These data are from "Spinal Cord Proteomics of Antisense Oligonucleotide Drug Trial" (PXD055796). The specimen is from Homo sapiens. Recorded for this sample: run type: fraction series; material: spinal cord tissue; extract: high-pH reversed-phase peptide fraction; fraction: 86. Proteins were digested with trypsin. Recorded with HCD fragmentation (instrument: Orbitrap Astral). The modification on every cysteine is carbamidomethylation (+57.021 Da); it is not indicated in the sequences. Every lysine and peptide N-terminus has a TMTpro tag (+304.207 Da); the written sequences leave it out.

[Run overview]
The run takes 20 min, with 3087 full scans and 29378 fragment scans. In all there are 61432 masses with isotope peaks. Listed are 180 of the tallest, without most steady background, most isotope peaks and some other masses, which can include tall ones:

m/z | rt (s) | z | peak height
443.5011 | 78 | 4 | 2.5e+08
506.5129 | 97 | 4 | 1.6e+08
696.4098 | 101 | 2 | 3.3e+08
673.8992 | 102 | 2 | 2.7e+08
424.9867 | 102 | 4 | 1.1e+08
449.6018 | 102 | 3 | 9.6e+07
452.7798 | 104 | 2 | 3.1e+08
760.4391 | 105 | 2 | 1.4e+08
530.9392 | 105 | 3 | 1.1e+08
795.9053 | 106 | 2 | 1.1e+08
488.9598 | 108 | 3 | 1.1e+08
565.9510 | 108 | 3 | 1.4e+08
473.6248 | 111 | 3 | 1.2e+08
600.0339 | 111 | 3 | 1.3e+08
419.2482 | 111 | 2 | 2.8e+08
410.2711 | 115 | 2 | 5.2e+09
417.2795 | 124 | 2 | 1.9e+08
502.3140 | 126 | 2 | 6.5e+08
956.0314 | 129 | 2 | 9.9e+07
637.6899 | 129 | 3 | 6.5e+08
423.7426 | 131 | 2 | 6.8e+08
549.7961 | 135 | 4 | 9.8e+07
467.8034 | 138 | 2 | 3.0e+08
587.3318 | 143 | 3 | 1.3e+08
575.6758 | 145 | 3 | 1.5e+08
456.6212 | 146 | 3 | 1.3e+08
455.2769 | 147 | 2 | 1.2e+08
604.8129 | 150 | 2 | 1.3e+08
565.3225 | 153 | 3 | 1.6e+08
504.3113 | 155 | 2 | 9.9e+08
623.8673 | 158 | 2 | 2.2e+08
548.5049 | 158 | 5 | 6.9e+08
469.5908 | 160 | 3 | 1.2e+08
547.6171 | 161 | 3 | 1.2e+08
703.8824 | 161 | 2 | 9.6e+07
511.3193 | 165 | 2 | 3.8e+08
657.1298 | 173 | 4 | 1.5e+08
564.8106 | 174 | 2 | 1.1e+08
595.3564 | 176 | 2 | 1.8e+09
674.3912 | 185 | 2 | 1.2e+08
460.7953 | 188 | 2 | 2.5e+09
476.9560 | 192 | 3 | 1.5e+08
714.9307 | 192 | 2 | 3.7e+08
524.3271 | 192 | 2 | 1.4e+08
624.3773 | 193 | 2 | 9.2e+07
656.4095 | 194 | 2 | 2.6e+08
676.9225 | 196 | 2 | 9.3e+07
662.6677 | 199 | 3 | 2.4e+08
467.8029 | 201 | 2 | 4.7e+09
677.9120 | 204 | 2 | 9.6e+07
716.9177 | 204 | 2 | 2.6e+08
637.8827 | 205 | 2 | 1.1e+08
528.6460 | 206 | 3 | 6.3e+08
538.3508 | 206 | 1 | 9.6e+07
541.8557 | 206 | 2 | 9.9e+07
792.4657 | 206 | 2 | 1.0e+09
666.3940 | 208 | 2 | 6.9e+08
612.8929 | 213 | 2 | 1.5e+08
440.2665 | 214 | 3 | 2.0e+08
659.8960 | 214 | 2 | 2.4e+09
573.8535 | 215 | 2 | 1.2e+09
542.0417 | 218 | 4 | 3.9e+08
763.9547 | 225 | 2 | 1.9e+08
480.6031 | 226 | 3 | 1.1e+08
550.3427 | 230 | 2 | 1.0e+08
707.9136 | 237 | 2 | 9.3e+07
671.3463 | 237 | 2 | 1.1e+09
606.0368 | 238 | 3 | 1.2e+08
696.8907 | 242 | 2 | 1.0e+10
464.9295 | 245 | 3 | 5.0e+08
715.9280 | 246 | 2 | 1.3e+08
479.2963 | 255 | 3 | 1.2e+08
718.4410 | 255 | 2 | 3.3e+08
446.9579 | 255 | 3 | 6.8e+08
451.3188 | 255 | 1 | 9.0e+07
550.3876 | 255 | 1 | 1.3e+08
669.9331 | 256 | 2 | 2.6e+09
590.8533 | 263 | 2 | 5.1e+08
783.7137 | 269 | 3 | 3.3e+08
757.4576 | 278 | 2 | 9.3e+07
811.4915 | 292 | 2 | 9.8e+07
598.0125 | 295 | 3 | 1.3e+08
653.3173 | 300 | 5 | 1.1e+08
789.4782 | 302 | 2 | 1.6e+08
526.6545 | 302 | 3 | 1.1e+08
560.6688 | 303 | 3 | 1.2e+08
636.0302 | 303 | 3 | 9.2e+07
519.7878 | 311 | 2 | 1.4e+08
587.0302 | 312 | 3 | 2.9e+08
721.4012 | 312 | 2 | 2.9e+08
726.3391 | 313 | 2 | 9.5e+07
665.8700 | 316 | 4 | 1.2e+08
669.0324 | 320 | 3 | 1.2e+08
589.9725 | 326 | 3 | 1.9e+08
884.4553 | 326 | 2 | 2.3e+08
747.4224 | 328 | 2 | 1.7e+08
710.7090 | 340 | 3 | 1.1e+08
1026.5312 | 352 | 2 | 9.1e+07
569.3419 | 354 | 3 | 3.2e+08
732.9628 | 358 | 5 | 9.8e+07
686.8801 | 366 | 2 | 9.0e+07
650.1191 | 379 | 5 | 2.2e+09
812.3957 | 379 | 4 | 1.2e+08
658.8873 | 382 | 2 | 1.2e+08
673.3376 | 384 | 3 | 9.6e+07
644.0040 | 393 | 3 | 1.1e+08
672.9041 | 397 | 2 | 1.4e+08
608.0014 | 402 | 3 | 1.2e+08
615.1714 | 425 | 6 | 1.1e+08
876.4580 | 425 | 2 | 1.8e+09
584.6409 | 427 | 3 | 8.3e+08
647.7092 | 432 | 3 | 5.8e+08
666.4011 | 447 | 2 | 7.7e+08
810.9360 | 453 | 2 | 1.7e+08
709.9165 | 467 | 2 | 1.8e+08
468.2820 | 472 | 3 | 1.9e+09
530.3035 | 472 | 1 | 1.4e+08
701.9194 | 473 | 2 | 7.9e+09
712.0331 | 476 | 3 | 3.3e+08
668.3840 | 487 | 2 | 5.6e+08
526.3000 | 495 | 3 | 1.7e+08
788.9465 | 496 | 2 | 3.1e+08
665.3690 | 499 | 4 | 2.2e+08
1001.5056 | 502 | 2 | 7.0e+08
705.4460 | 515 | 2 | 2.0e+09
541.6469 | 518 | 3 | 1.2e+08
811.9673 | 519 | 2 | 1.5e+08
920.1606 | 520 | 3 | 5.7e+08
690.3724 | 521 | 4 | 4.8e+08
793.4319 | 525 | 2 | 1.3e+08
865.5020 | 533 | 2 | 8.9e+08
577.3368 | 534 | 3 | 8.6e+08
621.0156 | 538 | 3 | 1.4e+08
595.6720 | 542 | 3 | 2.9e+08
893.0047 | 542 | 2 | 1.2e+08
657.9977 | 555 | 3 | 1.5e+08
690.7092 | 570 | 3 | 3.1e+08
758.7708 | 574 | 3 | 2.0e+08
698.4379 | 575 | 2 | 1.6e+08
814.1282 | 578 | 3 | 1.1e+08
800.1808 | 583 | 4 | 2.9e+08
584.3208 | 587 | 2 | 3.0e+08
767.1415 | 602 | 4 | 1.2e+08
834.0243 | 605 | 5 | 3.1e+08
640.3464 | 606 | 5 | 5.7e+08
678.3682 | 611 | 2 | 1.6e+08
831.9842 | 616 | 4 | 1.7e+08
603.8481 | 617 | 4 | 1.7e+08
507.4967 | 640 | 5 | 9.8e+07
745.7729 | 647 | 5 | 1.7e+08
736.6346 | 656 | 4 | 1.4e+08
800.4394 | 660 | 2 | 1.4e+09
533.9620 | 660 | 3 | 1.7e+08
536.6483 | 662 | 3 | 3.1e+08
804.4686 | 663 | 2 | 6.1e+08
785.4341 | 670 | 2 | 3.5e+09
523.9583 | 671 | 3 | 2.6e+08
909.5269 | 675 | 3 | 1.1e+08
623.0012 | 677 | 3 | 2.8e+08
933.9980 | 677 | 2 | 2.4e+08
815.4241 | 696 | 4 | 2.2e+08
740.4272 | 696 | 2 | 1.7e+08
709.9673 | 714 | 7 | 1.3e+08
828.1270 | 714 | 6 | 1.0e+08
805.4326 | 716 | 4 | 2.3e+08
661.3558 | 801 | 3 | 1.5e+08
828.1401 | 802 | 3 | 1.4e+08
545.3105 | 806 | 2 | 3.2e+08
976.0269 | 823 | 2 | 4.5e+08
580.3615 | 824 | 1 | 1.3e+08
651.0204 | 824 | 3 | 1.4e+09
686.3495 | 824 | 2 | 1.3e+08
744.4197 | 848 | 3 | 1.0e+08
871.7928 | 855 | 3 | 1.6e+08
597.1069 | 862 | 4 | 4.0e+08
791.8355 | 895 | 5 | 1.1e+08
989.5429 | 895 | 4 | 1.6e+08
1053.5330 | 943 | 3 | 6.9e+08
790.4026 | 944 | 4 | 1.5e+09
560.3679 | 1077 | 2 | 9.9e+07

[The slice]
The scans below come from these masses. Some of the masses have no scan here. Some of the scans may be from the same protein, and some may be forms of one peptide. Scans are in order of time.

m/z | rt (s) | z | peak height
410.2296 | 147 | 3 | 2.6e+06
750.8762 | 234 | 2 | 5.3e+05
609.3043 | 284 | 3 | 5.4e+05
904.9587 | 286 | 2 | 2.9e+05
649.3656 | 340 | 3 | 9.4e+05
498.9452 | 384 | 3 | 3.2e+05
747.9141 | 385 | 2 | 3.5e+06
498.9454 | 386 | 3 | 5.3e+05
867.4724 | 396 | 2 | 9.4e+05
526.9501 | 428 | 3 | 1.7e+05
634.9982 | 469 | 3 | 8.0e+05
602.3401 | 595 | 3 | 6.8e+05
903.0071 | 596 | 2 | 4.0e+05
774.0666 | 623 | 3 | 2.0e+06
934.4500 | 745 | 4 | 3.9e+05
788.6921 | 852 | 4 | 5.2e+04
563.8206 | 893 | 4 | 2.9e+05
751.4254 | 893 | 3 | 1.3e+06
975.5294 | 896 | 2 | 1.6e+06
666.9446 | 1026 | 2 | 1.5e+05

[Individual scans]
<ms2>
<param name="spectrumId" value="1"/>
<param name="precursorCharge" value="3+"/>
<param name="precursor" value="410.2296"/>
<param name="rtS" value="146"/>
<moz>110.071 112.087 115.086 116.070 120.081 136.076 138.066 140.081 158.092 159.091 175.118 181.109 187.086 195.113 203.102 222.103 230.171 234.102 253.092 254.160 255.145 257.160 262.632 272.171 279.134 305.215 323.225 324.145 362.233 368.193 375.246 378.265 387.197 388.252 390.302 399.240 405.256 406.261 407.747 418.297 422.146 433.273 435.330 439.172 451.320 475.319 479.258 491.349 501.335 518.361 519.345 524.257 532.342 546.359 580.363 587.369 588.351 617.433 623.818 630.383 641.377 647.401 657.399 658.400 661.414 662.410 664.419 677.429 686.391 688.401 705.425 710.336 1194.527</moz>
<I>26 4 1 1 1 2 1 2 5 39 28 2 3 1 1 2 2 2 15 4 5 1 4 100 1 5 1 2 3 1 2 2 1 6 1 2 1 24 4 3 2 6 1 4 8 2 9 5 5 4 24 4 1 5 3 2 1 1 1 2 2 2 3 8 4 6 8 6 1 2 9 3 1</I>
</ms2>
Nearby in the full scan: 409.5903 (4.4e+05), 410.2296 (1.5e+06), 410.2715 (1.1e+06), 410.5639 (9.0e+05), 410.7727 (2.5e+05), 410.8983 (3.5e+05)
Rank 1: TLWHDPR
Probability correct: 99%
Source protein: Thrombospondin-1 (THBS1, P07996) (or a close relative)
Assigned peaks: 110.071 -> imm. H | 112.087 -> imm. R-NH3 | 158.092 -> y1-NH3 | 159.091 -> imm. W | 175.118 -> y1 | 253.092 -> internal HD | 254.160 -> y2-H2O | 255.145 -> y2-NH3 | 262.632 -> y4 2+ | 272.171 -> y2 | 305.215 -> whole tag | 324.145 -> internal WH | 378.265 -> a1 | 387.197 -> y3 | 406.261 -> b1 | 439.172 -> internal WHD | 479.258 -> b5 2+ | 491.349 -> a2 | 501.335 -> b2-H2O | 519.345 -> b2 | 524.257 -> y4 | 677.429 -> a3 | 705.425 -> b3 | 710.336 -> y5

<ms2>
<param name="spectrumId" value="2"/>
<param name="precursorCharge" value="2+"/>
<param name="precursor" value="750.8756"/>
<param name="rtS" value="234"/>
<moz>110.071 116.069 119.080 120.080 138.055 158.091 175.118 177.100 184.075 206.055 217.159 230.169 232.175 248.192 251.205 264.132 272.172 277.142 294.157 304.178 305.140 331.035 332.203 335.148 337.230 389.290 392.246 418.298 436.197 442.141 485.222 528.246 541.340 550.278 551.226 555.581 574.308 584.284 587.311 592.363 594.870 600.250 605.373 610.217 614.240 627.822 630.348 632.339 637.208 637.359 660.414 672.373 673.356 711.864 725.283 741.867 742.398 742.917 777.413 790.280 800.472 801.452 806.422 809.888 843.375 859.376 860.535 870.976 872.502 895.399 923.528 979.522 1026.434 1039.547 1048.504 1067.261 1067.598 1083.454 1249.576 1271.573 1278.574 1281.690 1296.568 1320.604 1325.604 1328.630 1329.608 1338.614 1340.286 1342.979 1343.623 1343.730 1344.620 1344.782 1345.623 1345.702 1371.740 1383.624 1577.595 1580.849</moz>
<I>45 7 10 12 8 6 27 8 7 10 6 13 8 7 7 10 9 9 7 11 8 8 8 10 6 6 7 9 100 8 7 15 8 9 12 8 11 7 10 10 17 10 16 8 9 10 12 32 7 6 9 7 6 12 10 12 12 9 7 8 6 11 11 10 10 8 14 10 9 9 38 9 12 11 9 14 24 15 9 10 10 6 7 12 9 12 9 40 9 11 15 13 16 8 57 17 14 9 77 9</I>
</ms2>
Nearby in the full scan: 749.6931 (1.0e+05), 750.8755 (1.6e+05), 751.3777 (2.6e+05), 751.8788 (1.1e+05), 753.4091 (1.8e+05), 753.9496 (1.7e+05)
Rank 1: LGMAVSSDTCR
Probability correct: 99%
Source protein: COMM domain-containing protein 6 (COMMD6, Q7Z4G1)
Assigned peaks: 158.091 -> y1-NH3 | 175.118 -> y1 | 335.148 -> y2 | 418.298 -> b1 | 436.197 -> y3 | 551.226 -> y4 | 725.283 -> y6 | 741.867 -> precursor-H2O 2+ | 895.399 -> y8 | 1026.434 -> y9 | 1083.454 -> y10

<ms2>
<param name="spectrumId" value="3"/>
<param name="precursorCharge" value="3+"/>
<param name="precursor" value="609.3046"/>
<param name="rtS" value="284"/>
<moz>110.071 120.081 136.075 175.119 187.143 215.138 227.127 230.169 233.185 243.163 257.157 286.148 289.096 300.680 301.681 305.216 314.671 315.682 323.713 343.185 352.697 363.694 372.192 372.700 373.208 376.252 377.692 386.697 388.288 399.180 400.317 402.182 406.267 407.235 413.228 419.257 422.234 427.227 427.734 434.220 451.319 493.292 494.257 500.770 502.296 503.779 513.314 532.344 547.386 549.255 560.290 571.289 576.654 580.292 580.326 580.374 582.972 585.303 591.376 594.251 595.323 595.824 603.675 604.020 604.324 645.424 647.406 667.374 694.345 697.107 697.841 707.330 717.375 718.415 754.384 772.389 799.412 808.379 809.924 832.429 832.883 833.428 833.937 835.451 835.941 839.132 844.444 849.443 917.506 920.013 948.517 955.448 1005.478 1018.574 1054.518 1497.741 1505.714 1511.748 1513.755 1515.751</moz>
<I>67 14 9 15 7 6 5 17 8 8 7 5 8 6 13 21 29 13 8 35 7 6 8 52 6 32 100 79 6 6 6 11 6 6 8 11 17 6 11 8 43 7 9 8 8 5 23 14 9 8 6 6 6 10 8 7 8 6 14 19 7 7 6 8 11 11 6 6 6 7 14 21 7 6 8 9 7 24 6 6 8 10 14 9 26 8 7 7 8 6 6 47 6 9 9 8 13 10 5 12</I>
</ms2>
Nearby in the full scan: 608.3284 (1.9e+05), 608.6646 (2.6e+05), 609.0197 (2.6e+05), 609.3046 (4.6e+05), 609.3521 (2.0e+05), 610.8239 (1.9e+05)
Rank 1: AHDGSVFTLCQMR
Probability correct: 99%
Source protein: Echinoderm microtubule-associated protein-like 4 (EML4, Q9HC35)
Assigned peaks: 110.071 -> imm. H | 120.081 -> imm. F | 175.119 -> y1 | 187.143 -> internal TL-CO | 215.138 -> internal TL | 257.157 -> b2 2+ | 289.096 -> internal CQ | 305.216 -> whole tag | 314.671 -> b3 2+ | 343.185 -> b4 2+ | 376.252 -> b1 | 377.692 -> b5-H2O 2+ | 386.697 -> b5 2+ | 402.182 -> internal LCQ | 427.227 -> b6-H2O 2+ | 434.220 -> y3 | 500.770 -> b7-H2O 2+ | 513.314 -> b2 | 560.290 -> b8 2+ | 594.251 -> y4 | 707.330 -> y5 | 754.384 -> b5-H2O | 772.389 -> b5 | 808.379 -> y6 | 955.448 -> y7 | 1054.518 -> y8

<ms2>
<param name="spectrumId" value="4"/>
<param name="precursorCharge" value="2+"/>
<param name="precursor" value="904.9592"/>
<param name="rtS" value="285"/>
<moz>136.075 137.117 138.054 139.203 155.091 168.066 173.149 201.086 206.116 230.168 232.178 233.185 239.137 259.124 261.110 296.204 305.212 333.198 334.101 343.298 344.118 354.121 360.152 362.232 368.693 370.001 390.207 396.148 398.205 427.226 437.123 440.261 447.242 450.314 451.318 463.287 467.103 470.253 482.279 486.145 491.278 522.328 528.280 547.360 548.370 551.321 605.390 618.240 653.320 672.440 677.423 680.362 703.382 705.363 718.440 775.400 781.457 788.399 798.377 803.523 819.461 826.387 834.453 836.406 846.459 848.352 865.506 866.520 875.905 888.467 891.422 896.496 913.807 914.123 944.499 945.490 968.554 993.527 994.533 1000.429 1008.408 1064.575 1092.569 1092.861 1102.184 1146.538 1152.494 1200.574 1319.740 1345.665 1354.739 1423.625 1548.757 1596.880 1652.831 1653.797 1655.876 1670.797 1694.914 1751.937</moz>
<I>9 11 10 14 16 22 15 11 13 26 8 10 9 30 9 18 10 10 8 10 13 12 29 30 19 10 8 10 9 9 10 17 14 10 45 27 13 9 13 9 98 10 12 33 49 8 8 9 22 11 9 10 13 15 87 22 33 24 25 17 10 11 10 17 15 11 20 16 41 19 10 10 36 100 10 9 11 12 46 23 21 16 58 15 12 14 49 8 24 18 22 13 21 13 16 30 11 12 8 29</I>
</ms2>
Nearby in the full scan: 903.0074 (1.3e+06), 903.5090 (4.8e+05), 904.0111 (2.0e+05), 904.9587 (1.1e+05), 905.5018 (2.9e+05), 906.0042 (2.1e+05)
Rank 1: CTSYPDGSWK
Probability correct: 65%
Source protein: Thrombospondin-1 (THBS1, P07996), if the peptide is right
Assigned peaks: 136.075 -> imm. Y | 305.212 -> whole tag | 451.318 -> y1 | 653.320 -> b3 | 781.457 -> y4 | 798.377 -> b4-H2O | 993.527 -> y6

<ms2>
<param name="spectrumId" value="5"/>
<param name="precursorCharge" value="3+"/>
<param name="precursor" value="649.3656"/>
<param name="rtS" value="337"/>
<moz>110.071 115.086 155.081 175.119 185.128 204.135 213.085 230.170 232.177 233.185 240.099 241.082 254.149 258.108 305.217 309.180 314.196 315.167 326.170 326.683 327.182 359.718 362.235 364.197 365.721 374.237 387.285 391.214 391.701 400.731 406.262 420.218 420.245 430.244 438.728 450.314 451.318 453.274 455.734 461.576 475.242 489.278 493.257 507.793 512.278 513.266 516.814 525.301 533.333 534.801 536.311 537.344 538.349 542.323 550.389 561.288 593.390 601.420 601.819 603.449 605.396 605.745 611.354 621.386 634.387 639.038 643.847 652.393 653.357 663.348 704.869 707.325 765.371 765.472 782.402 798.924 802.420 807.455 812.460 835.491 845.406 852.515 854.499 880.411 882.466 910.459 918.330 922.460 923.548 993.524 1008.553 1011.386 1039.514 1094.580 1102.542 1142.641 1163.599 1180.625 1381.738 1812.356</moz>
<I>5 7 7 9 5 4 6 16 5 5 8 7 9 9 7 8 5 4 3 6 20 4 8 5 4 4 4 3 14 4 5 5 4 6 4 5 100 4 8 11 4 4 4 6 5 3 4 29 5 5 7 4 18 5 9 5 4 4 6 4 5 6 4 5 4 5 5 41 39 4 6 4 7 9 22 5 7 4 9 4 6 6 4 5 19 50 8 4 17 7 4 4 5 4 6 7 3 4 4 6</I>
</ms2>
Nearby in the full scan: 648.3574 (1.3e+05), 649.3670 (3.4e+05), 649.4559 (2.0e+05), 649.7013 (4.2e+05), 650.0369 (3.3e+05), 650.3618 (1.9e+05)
Rank 1: GYQEQIASLNSK
Probability correct: 99%
Source protein: Nesprin-1 (SYNE1, Q8NF91)
Assigned peaks: 185.128 -> internal IA | 240.099 -> internal QE-H2O | 258.108 -> internal QE | 315.167 -> internal SLN | 362.235 -> b1 | 374.237 -> y4-H2O 2+ | 451.318 -> y1 | 453.274 -> y6-H2O 2+ | 525.301 -> b2 | 538.349 -> y2 | 634.387 -> y3-H2O | 652.393 -> y3 | 653.357 -> b3 | 765.371 -> b4-NH3 | 765.472 -> y4 | 782.402 -> b4 | 835.491 -> y5-NH3 | 852.515 -> y5 | 882.466 -> a5 | 910.459 -> b5 | 923.548 -> y6 | 1094.580 -> b7 | 1163.599 -> b8-H2O

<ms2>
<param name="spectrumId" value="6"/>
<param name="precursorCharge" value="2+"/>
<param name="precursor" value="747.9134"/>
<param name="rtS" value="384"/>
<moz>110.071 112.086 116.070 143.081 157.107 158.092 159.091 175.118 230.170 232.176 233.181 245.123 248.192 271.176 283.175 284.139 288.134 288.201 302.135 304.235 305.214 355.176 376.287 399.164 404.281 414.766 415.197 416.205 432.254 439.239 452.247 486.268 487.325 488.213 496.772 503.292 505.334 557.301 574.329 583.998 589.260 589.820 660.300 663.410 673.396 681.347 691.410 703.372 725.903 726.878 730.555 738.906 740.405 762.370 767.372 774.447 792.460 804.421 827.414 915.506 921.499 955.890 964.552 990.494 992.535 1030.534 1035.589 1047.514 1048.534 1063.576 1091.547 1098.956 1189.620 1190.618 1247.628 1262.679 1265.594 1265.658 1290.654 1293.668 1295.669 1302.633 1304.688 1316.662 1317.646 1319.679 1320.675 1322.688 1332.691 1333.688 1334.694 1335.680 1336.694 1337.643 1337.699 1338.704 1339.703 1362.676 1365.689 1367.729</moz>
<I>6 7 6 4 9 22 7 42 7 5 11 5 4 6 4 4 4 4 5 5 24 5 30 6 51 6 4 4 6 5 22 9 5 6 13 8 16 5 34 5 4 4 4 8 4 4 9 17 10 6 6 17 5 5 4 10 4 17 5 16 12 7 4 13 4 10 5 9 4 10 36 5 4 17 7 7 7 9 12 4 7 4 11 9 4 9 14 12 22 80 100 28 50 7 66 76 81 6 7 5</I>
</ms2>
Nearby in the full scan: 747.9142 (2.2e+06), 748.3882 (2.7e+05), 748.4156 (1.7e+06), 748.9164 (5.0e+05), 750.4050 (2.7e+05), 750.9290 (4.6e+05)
Rank 1: VTWTEAAGSIR
Probability correct: 99%
Source protein: Quinone oxidoreductase-like protein 1 (CRYZL1, O95825)
Assigned peaks: 112.086 -> imm. R-NH3 | 157.107 -> y1-H2O | 158.092 -> y1-NH3 | 159.091 -> imm. W | 175.118 -> y1 | 271.176 -> y2-NH3 | 288.201 -> y2 | 302.135 -> internal TEA | 305.214 -> whole tag | 376.287 -> a1 | 404.281 -> b1 | 432.254 -> y4 | 486.268 -> y5-NH3 | 487.325 -> b2-H2O | 488.213 -> internal WTEA | 503.292 -> y5 | 505.334 -> b2 | 557.301 -> y6-NH3 | 574.329 -> y6 | 663.410 -> a3 | 673.396 -> b3-H2O | 691.410 -> b3 | 703.372 -> y7 | 738.906 -> precursor-H2O 2+ | 774.447 -> b4-H2O | 792.460 -> b4 | 804.421 -> y8 | 921.499 -> b5 | 990.494 -> y9 | 992.535 -> b6 | 1063.576 -> b7 | 1091.547 -> y10 | 1189.620 -> b9-H2O

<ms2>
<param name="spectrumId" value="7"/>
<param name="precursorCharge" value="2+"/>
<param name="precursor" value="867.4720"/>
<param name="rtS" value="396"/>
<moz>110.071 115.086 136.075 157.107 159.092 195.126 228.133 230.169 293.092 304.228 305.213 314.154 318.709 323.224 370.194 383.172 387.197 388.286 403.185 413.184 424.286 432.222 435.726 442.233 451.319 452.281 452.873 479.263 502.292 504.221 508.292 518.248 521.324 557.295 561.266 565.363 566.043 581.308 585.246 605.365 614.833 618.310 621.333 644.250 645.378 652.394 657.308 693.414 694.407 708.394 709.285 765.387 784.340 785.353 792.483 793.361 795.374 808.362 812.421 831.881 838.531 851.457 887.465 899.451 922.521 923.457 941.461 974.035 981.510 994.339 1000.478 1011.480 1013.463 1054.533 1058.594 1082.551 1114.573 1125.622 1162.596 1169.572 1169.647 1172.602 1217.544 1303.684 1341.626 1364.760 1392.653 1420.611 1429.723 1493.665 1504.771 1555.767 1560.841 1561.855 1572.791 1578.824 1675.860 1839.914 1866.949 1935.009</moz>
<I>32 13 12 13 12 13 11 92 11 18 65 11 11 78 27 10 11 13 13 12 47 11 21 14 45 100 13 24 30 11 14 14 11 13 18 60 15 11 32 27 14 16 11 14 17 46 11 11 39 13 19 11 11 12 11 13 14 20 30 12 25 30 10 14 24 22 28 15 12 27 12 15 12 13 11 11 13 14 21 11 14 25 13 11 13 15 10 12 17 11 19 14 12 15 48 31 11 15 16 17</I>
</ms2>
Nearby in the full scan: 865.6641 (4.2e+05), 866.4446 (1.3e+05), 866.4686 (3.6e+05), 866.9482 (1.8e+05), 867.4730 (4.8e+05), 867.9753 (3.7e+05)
Rank 1: VTFDAEAMNK
Probability correct: 90%
Source protein: Telomerase-binding protein EST1A (SMG6, Q86US8)
Assigned peaks: 305.213 -> whole tag | 451.319 -> y1 | 565.363 -> y2 | 652.394 -> b3 | 1082.551 -> y7 | 1169.572 -> b8

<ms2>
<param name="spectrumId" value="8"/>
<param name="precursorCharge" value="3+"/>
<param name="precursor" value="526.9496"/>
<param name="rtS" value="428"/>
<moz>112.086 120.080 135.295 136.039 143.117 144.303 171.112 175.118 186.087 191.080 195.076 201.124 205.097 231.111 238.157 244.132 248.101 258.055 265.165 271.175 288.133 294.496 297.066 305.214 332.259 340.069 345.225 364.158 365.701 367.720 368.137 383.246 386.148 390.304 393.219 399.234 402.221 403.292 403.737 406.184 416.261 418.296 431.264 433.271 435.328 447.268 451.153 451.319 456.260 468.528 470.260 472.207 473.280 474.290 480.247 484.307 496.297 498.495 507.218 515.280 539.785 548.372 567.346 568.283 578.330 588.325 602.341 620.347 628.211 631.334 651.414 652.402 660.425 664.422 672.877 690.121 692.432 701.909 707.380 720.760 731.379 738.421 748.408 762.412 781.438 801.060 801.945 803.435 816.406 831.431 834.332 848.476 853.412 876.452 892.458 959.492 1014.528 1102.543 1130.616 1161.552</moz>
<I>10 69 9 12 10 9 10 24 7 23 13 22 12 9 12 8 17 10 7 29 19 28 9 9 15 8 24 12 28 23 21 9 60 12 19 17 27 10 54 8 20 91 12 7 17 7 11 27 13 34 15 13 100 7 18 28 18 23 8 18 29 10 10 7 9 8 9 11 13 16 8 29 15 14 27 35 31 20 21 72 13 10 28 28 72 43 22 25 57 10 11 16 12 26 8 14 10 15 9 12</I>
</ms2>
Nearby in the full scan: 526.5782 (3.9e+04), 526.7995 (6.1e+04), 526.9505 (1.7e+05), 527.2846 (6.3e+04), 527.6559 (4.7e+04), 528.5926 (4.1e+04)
Rank 1: ICD(-h2o)GVQFGAGIR
Probability correct: 85%
Source protein: Sorting and assembly machinery component 50 homolog (SAMM50, Q9Y512)
Assigned peaks: 112.086 -> imm. R-NH3 | 120.080 -> imm. F | 175.118 -> y1 | 186.087 -> internal GAG | 271.175 -> y2-NH3 | 305.214 -> whole tag | 345.225 -> y3 | 390.304 -> a1 | 399.234 -> y4-NH3 | 416.261 -> y4 | 418.296 -> b1 | 456.260 -> y5-NH3 | 473.280 -> y5 | 578.330 -> b2 | 620.347 -> y6 | 731.379 -> y7-NH3 | 748.408 -> y7 | 803.435 -> a5 | 831.431 -> b5 | 959.492 -> b6 | 1161.552 -> y11

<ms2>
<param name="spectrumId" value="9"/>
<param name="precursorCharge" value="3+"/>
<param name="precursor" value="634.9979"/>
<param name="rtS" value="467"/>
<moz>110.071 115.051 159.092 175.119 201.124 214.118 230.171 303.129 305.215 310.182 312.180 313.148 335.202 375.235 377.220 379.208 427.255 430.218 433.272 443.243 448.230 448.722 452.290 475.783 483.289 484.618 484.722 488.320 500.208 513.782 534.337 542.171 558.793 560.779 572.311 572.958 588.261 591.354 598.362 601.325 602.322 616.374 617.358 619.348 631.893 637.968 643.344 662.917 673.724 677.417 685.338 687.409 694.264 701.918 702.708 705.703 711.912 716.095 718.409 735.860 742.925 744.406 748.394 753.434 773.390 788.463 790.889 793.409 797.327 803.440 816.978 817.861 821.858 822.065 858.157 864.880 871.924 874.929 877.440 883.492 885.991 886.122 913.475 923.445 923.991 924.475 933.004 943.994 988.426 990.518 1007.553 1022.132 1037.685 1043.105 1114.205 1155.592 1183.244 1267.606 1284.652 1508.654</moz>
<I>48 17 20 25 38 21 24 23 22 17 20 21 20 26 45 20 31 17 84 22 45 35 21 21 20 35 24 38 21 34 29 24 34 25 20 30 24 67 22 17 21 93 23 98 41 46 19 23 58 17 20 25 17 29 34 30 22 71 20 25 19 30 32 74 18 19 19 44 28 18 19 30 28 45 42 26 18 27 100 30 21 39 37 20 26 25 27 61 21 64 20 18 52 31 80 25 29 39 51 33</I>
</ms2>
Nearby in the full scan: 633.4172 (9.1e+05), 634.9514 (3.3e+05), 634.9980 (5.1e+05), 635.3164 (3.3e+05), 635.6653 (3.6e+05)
Rank 1: QWEELCHQLSLR
Probability correct: 99%
Source protein: Nesprin-1 (SYNE1, Q8NF91)
Assigned peaks: 110.071 -> imm. H | 159.092 -> imm. W | 175.119 -> y1 | 305.215 -> whole tag | 375.235 -> y3 | 377.220 -> y6 2+ | 379.208 -> internal HQL | 433.272 -> b1 | 448.230 -> y7-H2O 2+ | 448.722 -> y7-NH3 2+ | 488.320 -> y4 | 513.782 -> y8 2+ | 591.354 -> a2 | 598.362 -> y5-H2O | 602.322 -> b2-NH3 | 616.374 -> y5 | 619.348 -> b2 | 735.860 -> y11 2+ | 748.394 -> b3 | 753.434 -> y6 | 877.440 -> b4 | 913.475 -> y7 | 990.518 -> b5 | 1155.592 -> y9 | 1267.606 -> y10-NH3 | 1284.652 -> y10

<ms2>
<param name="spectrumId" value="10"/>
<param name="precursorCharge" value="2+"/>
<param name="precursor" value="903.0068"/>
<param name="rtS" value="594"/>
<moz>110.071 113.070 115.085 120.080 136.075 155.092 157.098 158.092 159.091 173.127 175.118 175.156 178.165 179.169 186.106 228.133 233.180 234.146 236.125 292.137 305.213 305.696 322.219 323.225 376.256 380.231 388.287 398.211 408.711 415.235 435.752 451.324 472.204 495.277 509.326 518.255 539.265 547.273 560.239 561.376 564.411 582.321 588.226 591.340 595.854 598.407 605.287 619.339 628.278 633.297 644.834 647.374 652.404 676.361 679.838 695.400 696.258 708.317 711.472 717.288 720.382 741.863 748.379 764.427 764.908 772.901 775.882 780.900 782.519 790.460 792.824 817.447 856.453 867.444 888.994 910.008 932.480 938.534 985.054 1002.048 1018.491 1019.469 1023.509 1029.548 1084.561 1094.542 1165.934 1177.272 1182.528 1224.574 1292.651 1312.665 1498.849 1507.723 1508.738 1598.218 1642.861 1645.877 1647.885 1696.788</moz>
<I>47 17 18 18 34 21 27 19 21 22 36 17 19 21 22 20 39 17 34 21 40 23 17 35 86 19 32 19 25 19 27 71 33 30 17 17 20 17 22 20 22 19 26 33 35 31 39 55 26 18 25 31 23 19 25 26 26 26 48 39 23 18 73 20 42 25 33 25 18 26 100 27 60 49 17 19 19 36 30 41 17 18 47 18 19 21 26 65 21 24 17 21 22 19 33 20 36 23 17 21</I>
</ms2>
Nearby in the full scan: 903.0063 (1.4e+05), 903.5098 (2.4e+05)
Rank 1: ANEEFQAFLK
Probability correct: 99%
Source protein: Nesprin-1 (SYNE1, Q8NF91)
Assigned peaks: 120.080 -> imm. F | 305.213 -> whole tag | 376.256 -> b1 | 451.324 -> y1 | 564.411 -> y2 | 591.340 -> a3 | 619.339 -> b3 | 711.472 -> y3 | 720.382 -> a4 | 748.379 -> b4 | 782.519 -> y4 | 1023.509 -> b6 | 1094.542 -> b7 | 1224.574 -> b8-NH3

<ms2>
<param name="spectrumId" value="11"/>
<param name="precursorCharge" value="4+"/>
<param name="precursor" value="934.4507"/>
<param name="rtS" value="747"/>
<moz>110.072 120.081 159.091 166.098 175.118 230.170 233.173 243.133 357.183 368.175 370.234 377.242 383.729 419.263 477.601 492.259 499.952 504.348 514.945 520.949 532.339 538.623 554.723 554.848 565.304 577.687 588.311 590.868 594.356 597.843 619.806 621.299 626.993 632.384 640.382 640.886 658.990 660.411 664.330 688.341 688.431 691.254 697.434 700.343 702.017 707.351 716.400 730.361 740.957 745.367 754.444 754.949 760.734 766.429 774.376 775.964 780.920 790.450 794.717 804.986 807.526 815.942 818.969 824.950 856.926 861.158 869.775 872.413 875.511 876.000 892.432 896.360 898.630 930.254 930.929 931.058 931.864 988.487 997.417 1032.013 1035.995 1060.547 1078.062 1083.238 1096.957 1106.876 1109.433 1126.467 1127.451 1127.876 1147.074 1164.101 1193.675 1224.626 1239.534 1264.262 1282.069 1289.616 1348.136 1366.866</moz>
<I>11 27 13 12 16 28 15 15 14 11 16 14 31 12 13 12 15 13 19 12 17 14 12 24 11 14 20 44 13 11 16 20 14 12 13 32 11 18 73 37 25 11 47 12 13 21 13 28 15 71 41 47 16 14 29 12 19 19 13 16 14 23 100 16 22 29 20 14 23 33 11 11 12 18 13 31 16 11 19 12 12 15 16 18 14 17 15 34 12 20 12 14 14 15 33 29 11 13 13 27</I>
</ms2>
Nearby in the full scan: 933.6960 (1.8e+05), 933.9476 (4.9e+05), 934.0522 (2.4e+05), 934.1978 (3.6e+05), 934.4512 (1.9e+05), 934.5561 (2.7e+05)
Rank 1: NLPHWIQQHTAMNDAGNFLIETCDEMVSR selected as M+3
Probability correct: 85%
Source protein: Nesprin-1 (SYNE1, Q8NF91)
Assigned peaks: 110.072 -> imm. H | 120.081 -> imm. F | 159.091 -> imm. W | 175.118 -> y1 | 383.729 -> b4 2+ | 419.263 -> b1 | 492.259 -> y4 | 504.348 -> a2 | 532.339 -> b2 | 554.723 -> y9-H2O 2+ | 621.299 -> y5 | 664.330 -> b14 3+ | 815.942 -> b11 2+ | 896.360 -> y7 | 997.417 -> y8 | 1109.433 -> y9-NH3 | 1126.467 -> y9 | 1193.675 -> b7 | 1239.534 -> y10

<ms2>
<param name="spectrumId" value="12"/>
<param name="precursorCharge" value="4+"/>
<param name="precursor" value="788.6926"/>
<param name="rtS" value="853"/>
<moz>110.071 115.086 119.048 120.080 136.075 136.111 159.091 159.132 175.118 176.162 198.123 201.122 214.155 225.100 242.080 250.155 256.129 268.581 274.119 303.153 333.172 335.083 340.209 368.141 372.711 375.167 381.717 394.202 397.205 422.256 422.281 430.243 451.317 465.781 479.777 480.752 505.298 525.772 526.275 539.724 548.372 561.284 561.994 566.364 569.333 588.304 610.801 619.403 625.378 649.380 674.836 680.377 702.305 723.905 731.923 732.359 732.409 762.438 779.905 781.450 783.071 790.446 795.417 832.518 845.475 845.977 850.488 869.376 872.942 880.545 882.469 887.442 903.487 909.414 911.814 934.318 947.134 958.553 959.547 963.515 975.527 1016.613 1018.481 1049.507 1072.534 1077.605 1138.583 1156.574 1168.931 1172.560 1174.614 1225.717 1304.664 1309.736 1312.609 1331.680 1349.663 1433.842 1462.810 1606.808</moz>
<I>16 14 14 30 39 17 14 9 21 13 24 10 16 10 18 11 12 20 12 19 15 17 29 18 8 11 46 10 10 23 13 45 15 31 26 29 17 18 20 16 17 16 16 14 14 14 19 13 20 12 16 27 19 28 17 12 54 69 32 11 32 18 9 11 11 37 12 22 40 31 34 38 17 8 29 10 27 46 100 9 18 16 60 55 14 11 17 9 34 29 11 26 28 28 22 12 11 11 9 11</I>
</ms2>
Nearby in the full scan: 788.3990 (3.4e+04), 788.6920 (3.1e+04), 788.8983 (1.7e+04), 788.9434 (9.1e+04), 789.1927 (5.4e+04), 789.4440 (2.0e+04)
Rank 1: AELSGPVYLDLNLQDIQEEIRK
Probability correct: 90%
Source protein: Nesprin-1 (SYNE1, Q8NF91)
Assigned peaks: 136.075 -> imm. Y | 451.317 -> y1 | 505.298 -> b2 | 731.923 -> y9 2+ | 762.438 -> b5 | 832.518 -> y4-NH3 | 845.475 -> y11 2+ | 958.553 -> b7 | 959.547 -> y13 2+ | 1462.810 -> b11

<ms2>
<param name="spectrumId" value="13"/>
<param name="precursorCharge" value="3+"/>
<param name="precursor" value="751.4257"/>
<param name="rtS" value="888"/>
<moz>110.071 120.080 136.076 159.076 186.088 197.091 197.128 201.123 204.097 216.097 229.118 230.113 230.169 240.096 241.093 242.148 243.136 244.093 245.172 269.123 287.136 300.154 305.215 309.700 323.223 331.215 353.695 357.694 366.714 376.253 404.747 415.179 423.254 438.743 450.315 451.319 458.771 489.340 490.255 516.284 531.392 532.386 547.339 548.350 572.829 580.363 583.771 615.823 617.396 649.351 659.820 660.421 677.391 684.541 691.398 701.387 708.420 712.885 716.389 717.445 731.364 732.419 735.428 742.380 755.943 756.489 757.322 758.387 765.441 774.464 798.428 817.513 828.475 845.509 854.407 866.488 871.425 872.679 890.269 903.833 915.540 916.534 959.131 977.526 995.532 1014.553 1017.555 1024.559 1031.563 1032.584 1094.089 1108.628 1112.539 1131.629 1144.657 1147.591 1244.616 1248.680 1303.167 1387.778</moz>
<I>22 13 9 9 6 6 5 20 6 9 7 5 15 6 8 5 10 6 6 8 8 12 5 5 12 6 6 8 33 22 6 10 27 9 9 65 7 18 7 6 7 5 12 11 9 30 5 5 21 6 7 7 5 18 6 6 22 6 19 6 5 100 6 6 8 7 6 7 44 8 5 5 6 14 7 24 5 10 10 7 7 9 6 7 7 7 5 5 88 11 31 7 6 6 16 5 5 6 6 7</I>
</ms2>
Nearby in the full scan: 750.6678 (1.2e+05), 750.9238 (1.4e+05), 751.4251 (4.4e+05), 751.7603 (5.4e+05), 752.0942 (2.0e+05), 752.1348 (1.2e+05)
Rank 1: ALQDLADLLETGQEK
Probability correct: 99%
Source protein: Nesprin-1 (SYNE1, Q8NF91)
Assigned peaks: 159.076 -> internal TG | 186.088 -> internal GQ | 201.123 -> internal DL-CO | 216.097 -> internal QD-CO | 229.118 -> internal DL | 242.148 -> internal LQ | 243.136 -> internal LE | 244.093 -> internal QD | 269.123 -> internal TGQ-H2O | 287.136 -> internal TGQ | 300.154 -> internal DLA | 305.215 -> whole tag | 376.253 -> b1 | 415.179 -> internal DLAD | 451.319 -> y1 | 489.340 -> b2 | 580.363 -> y2 | 617.396 -> b3 | 691.398 -> y3-NH3 | 708.420 -> y3 | 732.419 -> b4 | 765.441 -> y4 | 817.513 -> a5 | 828.475 -> b5-NH3 | 845.509 -> b5 | 866.488 -> y5 | 916.534 -> b6 | 977.526 -> y6-H2O | 995.532 -> y6 | 1014.553 -> b7-NH3 | 1031.563 -> b7 | 1108.628 -> y7 | 1144.657 -> b8

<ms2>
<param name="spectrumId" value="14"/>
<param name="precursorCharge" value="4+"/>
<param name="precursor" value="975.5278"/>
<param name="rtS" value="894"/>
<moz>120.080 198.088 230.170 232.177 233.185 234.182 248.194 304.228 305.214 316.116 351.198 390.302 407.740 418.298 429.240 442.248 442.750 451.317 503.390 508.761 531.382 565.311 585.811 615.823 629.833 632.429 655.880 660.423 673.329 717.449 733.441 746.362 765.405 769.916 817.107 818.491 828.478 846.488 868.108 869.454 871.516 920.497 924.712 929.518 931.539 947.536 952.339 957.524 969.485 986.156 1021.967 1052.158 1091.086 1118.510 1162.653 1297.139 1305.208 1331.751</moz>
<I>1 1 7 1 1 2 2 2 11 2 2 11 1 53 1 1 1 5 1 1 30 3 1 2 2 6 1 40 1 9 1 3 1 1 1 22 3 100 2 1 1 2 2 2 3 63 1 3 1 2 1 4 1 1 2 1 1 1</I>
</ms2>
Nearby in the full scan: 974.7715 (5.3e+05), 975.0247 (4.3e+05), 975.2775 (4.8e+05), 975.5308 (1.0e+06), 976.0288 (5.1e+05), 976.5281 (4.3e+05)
Rank 1: unassigned

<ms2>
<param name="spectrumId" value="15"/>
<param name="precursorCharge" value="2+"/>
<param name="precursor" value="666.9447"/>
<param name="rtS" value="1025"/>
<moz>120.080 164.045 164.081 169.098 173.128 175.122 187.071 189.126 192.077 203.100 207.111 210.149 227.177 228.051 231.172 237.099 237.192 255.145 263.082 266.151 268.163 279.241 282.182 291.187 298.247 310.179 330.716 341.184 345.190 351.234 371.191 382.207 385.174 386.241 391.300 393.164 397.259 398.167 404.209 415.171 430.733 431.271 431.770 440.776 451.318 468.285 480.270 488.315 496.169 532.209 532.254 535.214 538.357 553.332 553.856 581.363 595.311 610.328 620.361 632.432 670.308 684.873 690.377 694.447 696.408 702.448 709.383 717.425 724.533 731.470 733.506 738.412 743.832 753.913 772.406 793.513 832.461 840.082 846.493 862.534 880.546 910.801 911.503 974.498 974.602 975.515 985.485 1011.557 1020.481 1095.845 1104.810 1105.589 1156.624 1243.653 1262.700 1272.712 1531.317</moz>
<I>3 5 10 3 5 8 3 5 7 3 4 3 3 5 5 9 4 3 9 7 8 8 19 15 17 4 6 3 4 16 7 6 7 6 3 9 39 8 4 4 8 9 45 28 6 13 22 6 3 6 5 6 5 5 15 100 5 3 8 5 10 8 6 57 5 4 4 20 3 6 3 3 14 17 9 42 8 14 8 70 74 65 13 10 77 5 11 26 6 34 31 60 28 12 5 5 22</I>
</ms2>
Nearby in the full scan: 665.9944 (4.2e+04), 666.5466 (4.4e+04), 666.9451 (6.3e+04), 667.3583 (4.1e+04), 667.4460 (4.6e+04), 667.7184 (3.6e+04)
Rank 1: YILVVPLIV
Probability correct: 95%
Source protein: Telomerase-binding protein EST1A (SMG6, Q86US8)
Assigned peaks: 231.172 -> y2 | 468.285 -> b1 | 581.363 -> b2 | 694.447 -> b3 | 793.513 -> b4

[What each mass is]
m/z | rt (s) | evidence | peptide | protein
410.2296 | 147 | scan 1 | TLWHDPR | THBS1 (or a close relative)
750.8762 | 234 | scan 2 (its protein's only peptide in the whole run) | LGMAVSSDTCR | COMMD6 (rests on one peptide)
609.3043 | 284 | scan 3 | AHDGSVFTLCQMR | EML4
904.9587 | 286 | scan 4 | CTSYPDGSWK (uncertain) | THBS1, if the peptide is right
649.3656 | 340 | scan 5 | GYQEQIASLNSK | SYNE1
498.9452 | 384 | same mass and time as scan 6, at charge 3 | VTWTEAAGSIR | CRYZL1
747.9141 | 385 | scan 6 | VTWTEAAGSIR | CRYZL1
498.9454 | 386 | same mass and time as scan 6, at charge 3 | VTWTEAAGSIR | CRYZL1
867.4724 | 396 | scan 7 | VTFDAEAMNK | SMG6
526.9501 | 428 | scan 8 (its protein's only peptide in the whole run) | ICD(-h2o)GVQFGAGIR | SAMM50 (rests on one peptide)
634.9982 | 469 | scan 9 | QWEELCHQLSLR | SYNE1
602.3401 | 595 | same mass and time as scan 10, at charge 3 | ANEEFQAFLK | SYNE1
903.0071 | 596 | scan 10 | ANEEFQAFLK | SYNE1
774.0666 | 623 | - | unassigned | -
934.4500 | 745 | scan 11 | NLPHWIQQHTAMNDAGNFLIETCDEMVSR selected as M+3 | SYNE1
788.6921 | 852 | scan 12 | AELSGPVYLDLNLQDIQEEIRK | SYNE1
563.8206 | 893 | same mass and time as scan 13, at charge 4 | ALQDLADLLETGQEK | SYNE1
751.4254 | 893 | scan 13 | ALQDLADLLETGQEK | SYNE1
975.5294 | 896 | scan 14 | unassigned | -
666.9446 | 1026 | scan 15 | YILVVPLIV | SMG6

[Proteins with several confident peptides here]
- Scans 5, 9, 10, 11, 12 and 13: 6 peptides of Nesprin-1 (SYNE1, Q8NF91). These scans cover residues 649-677, 2492-2501, 4905-4926, 5790-5801, 6594-6608 and 7760-7771 of its 8797 residues.
- Scans 7 and 15: 2 peptides of Telomerase-binding protein EST1A (SMG6, Q86US8). These scans cover residues 352-361 and 1271-1279 of its 1419 residues.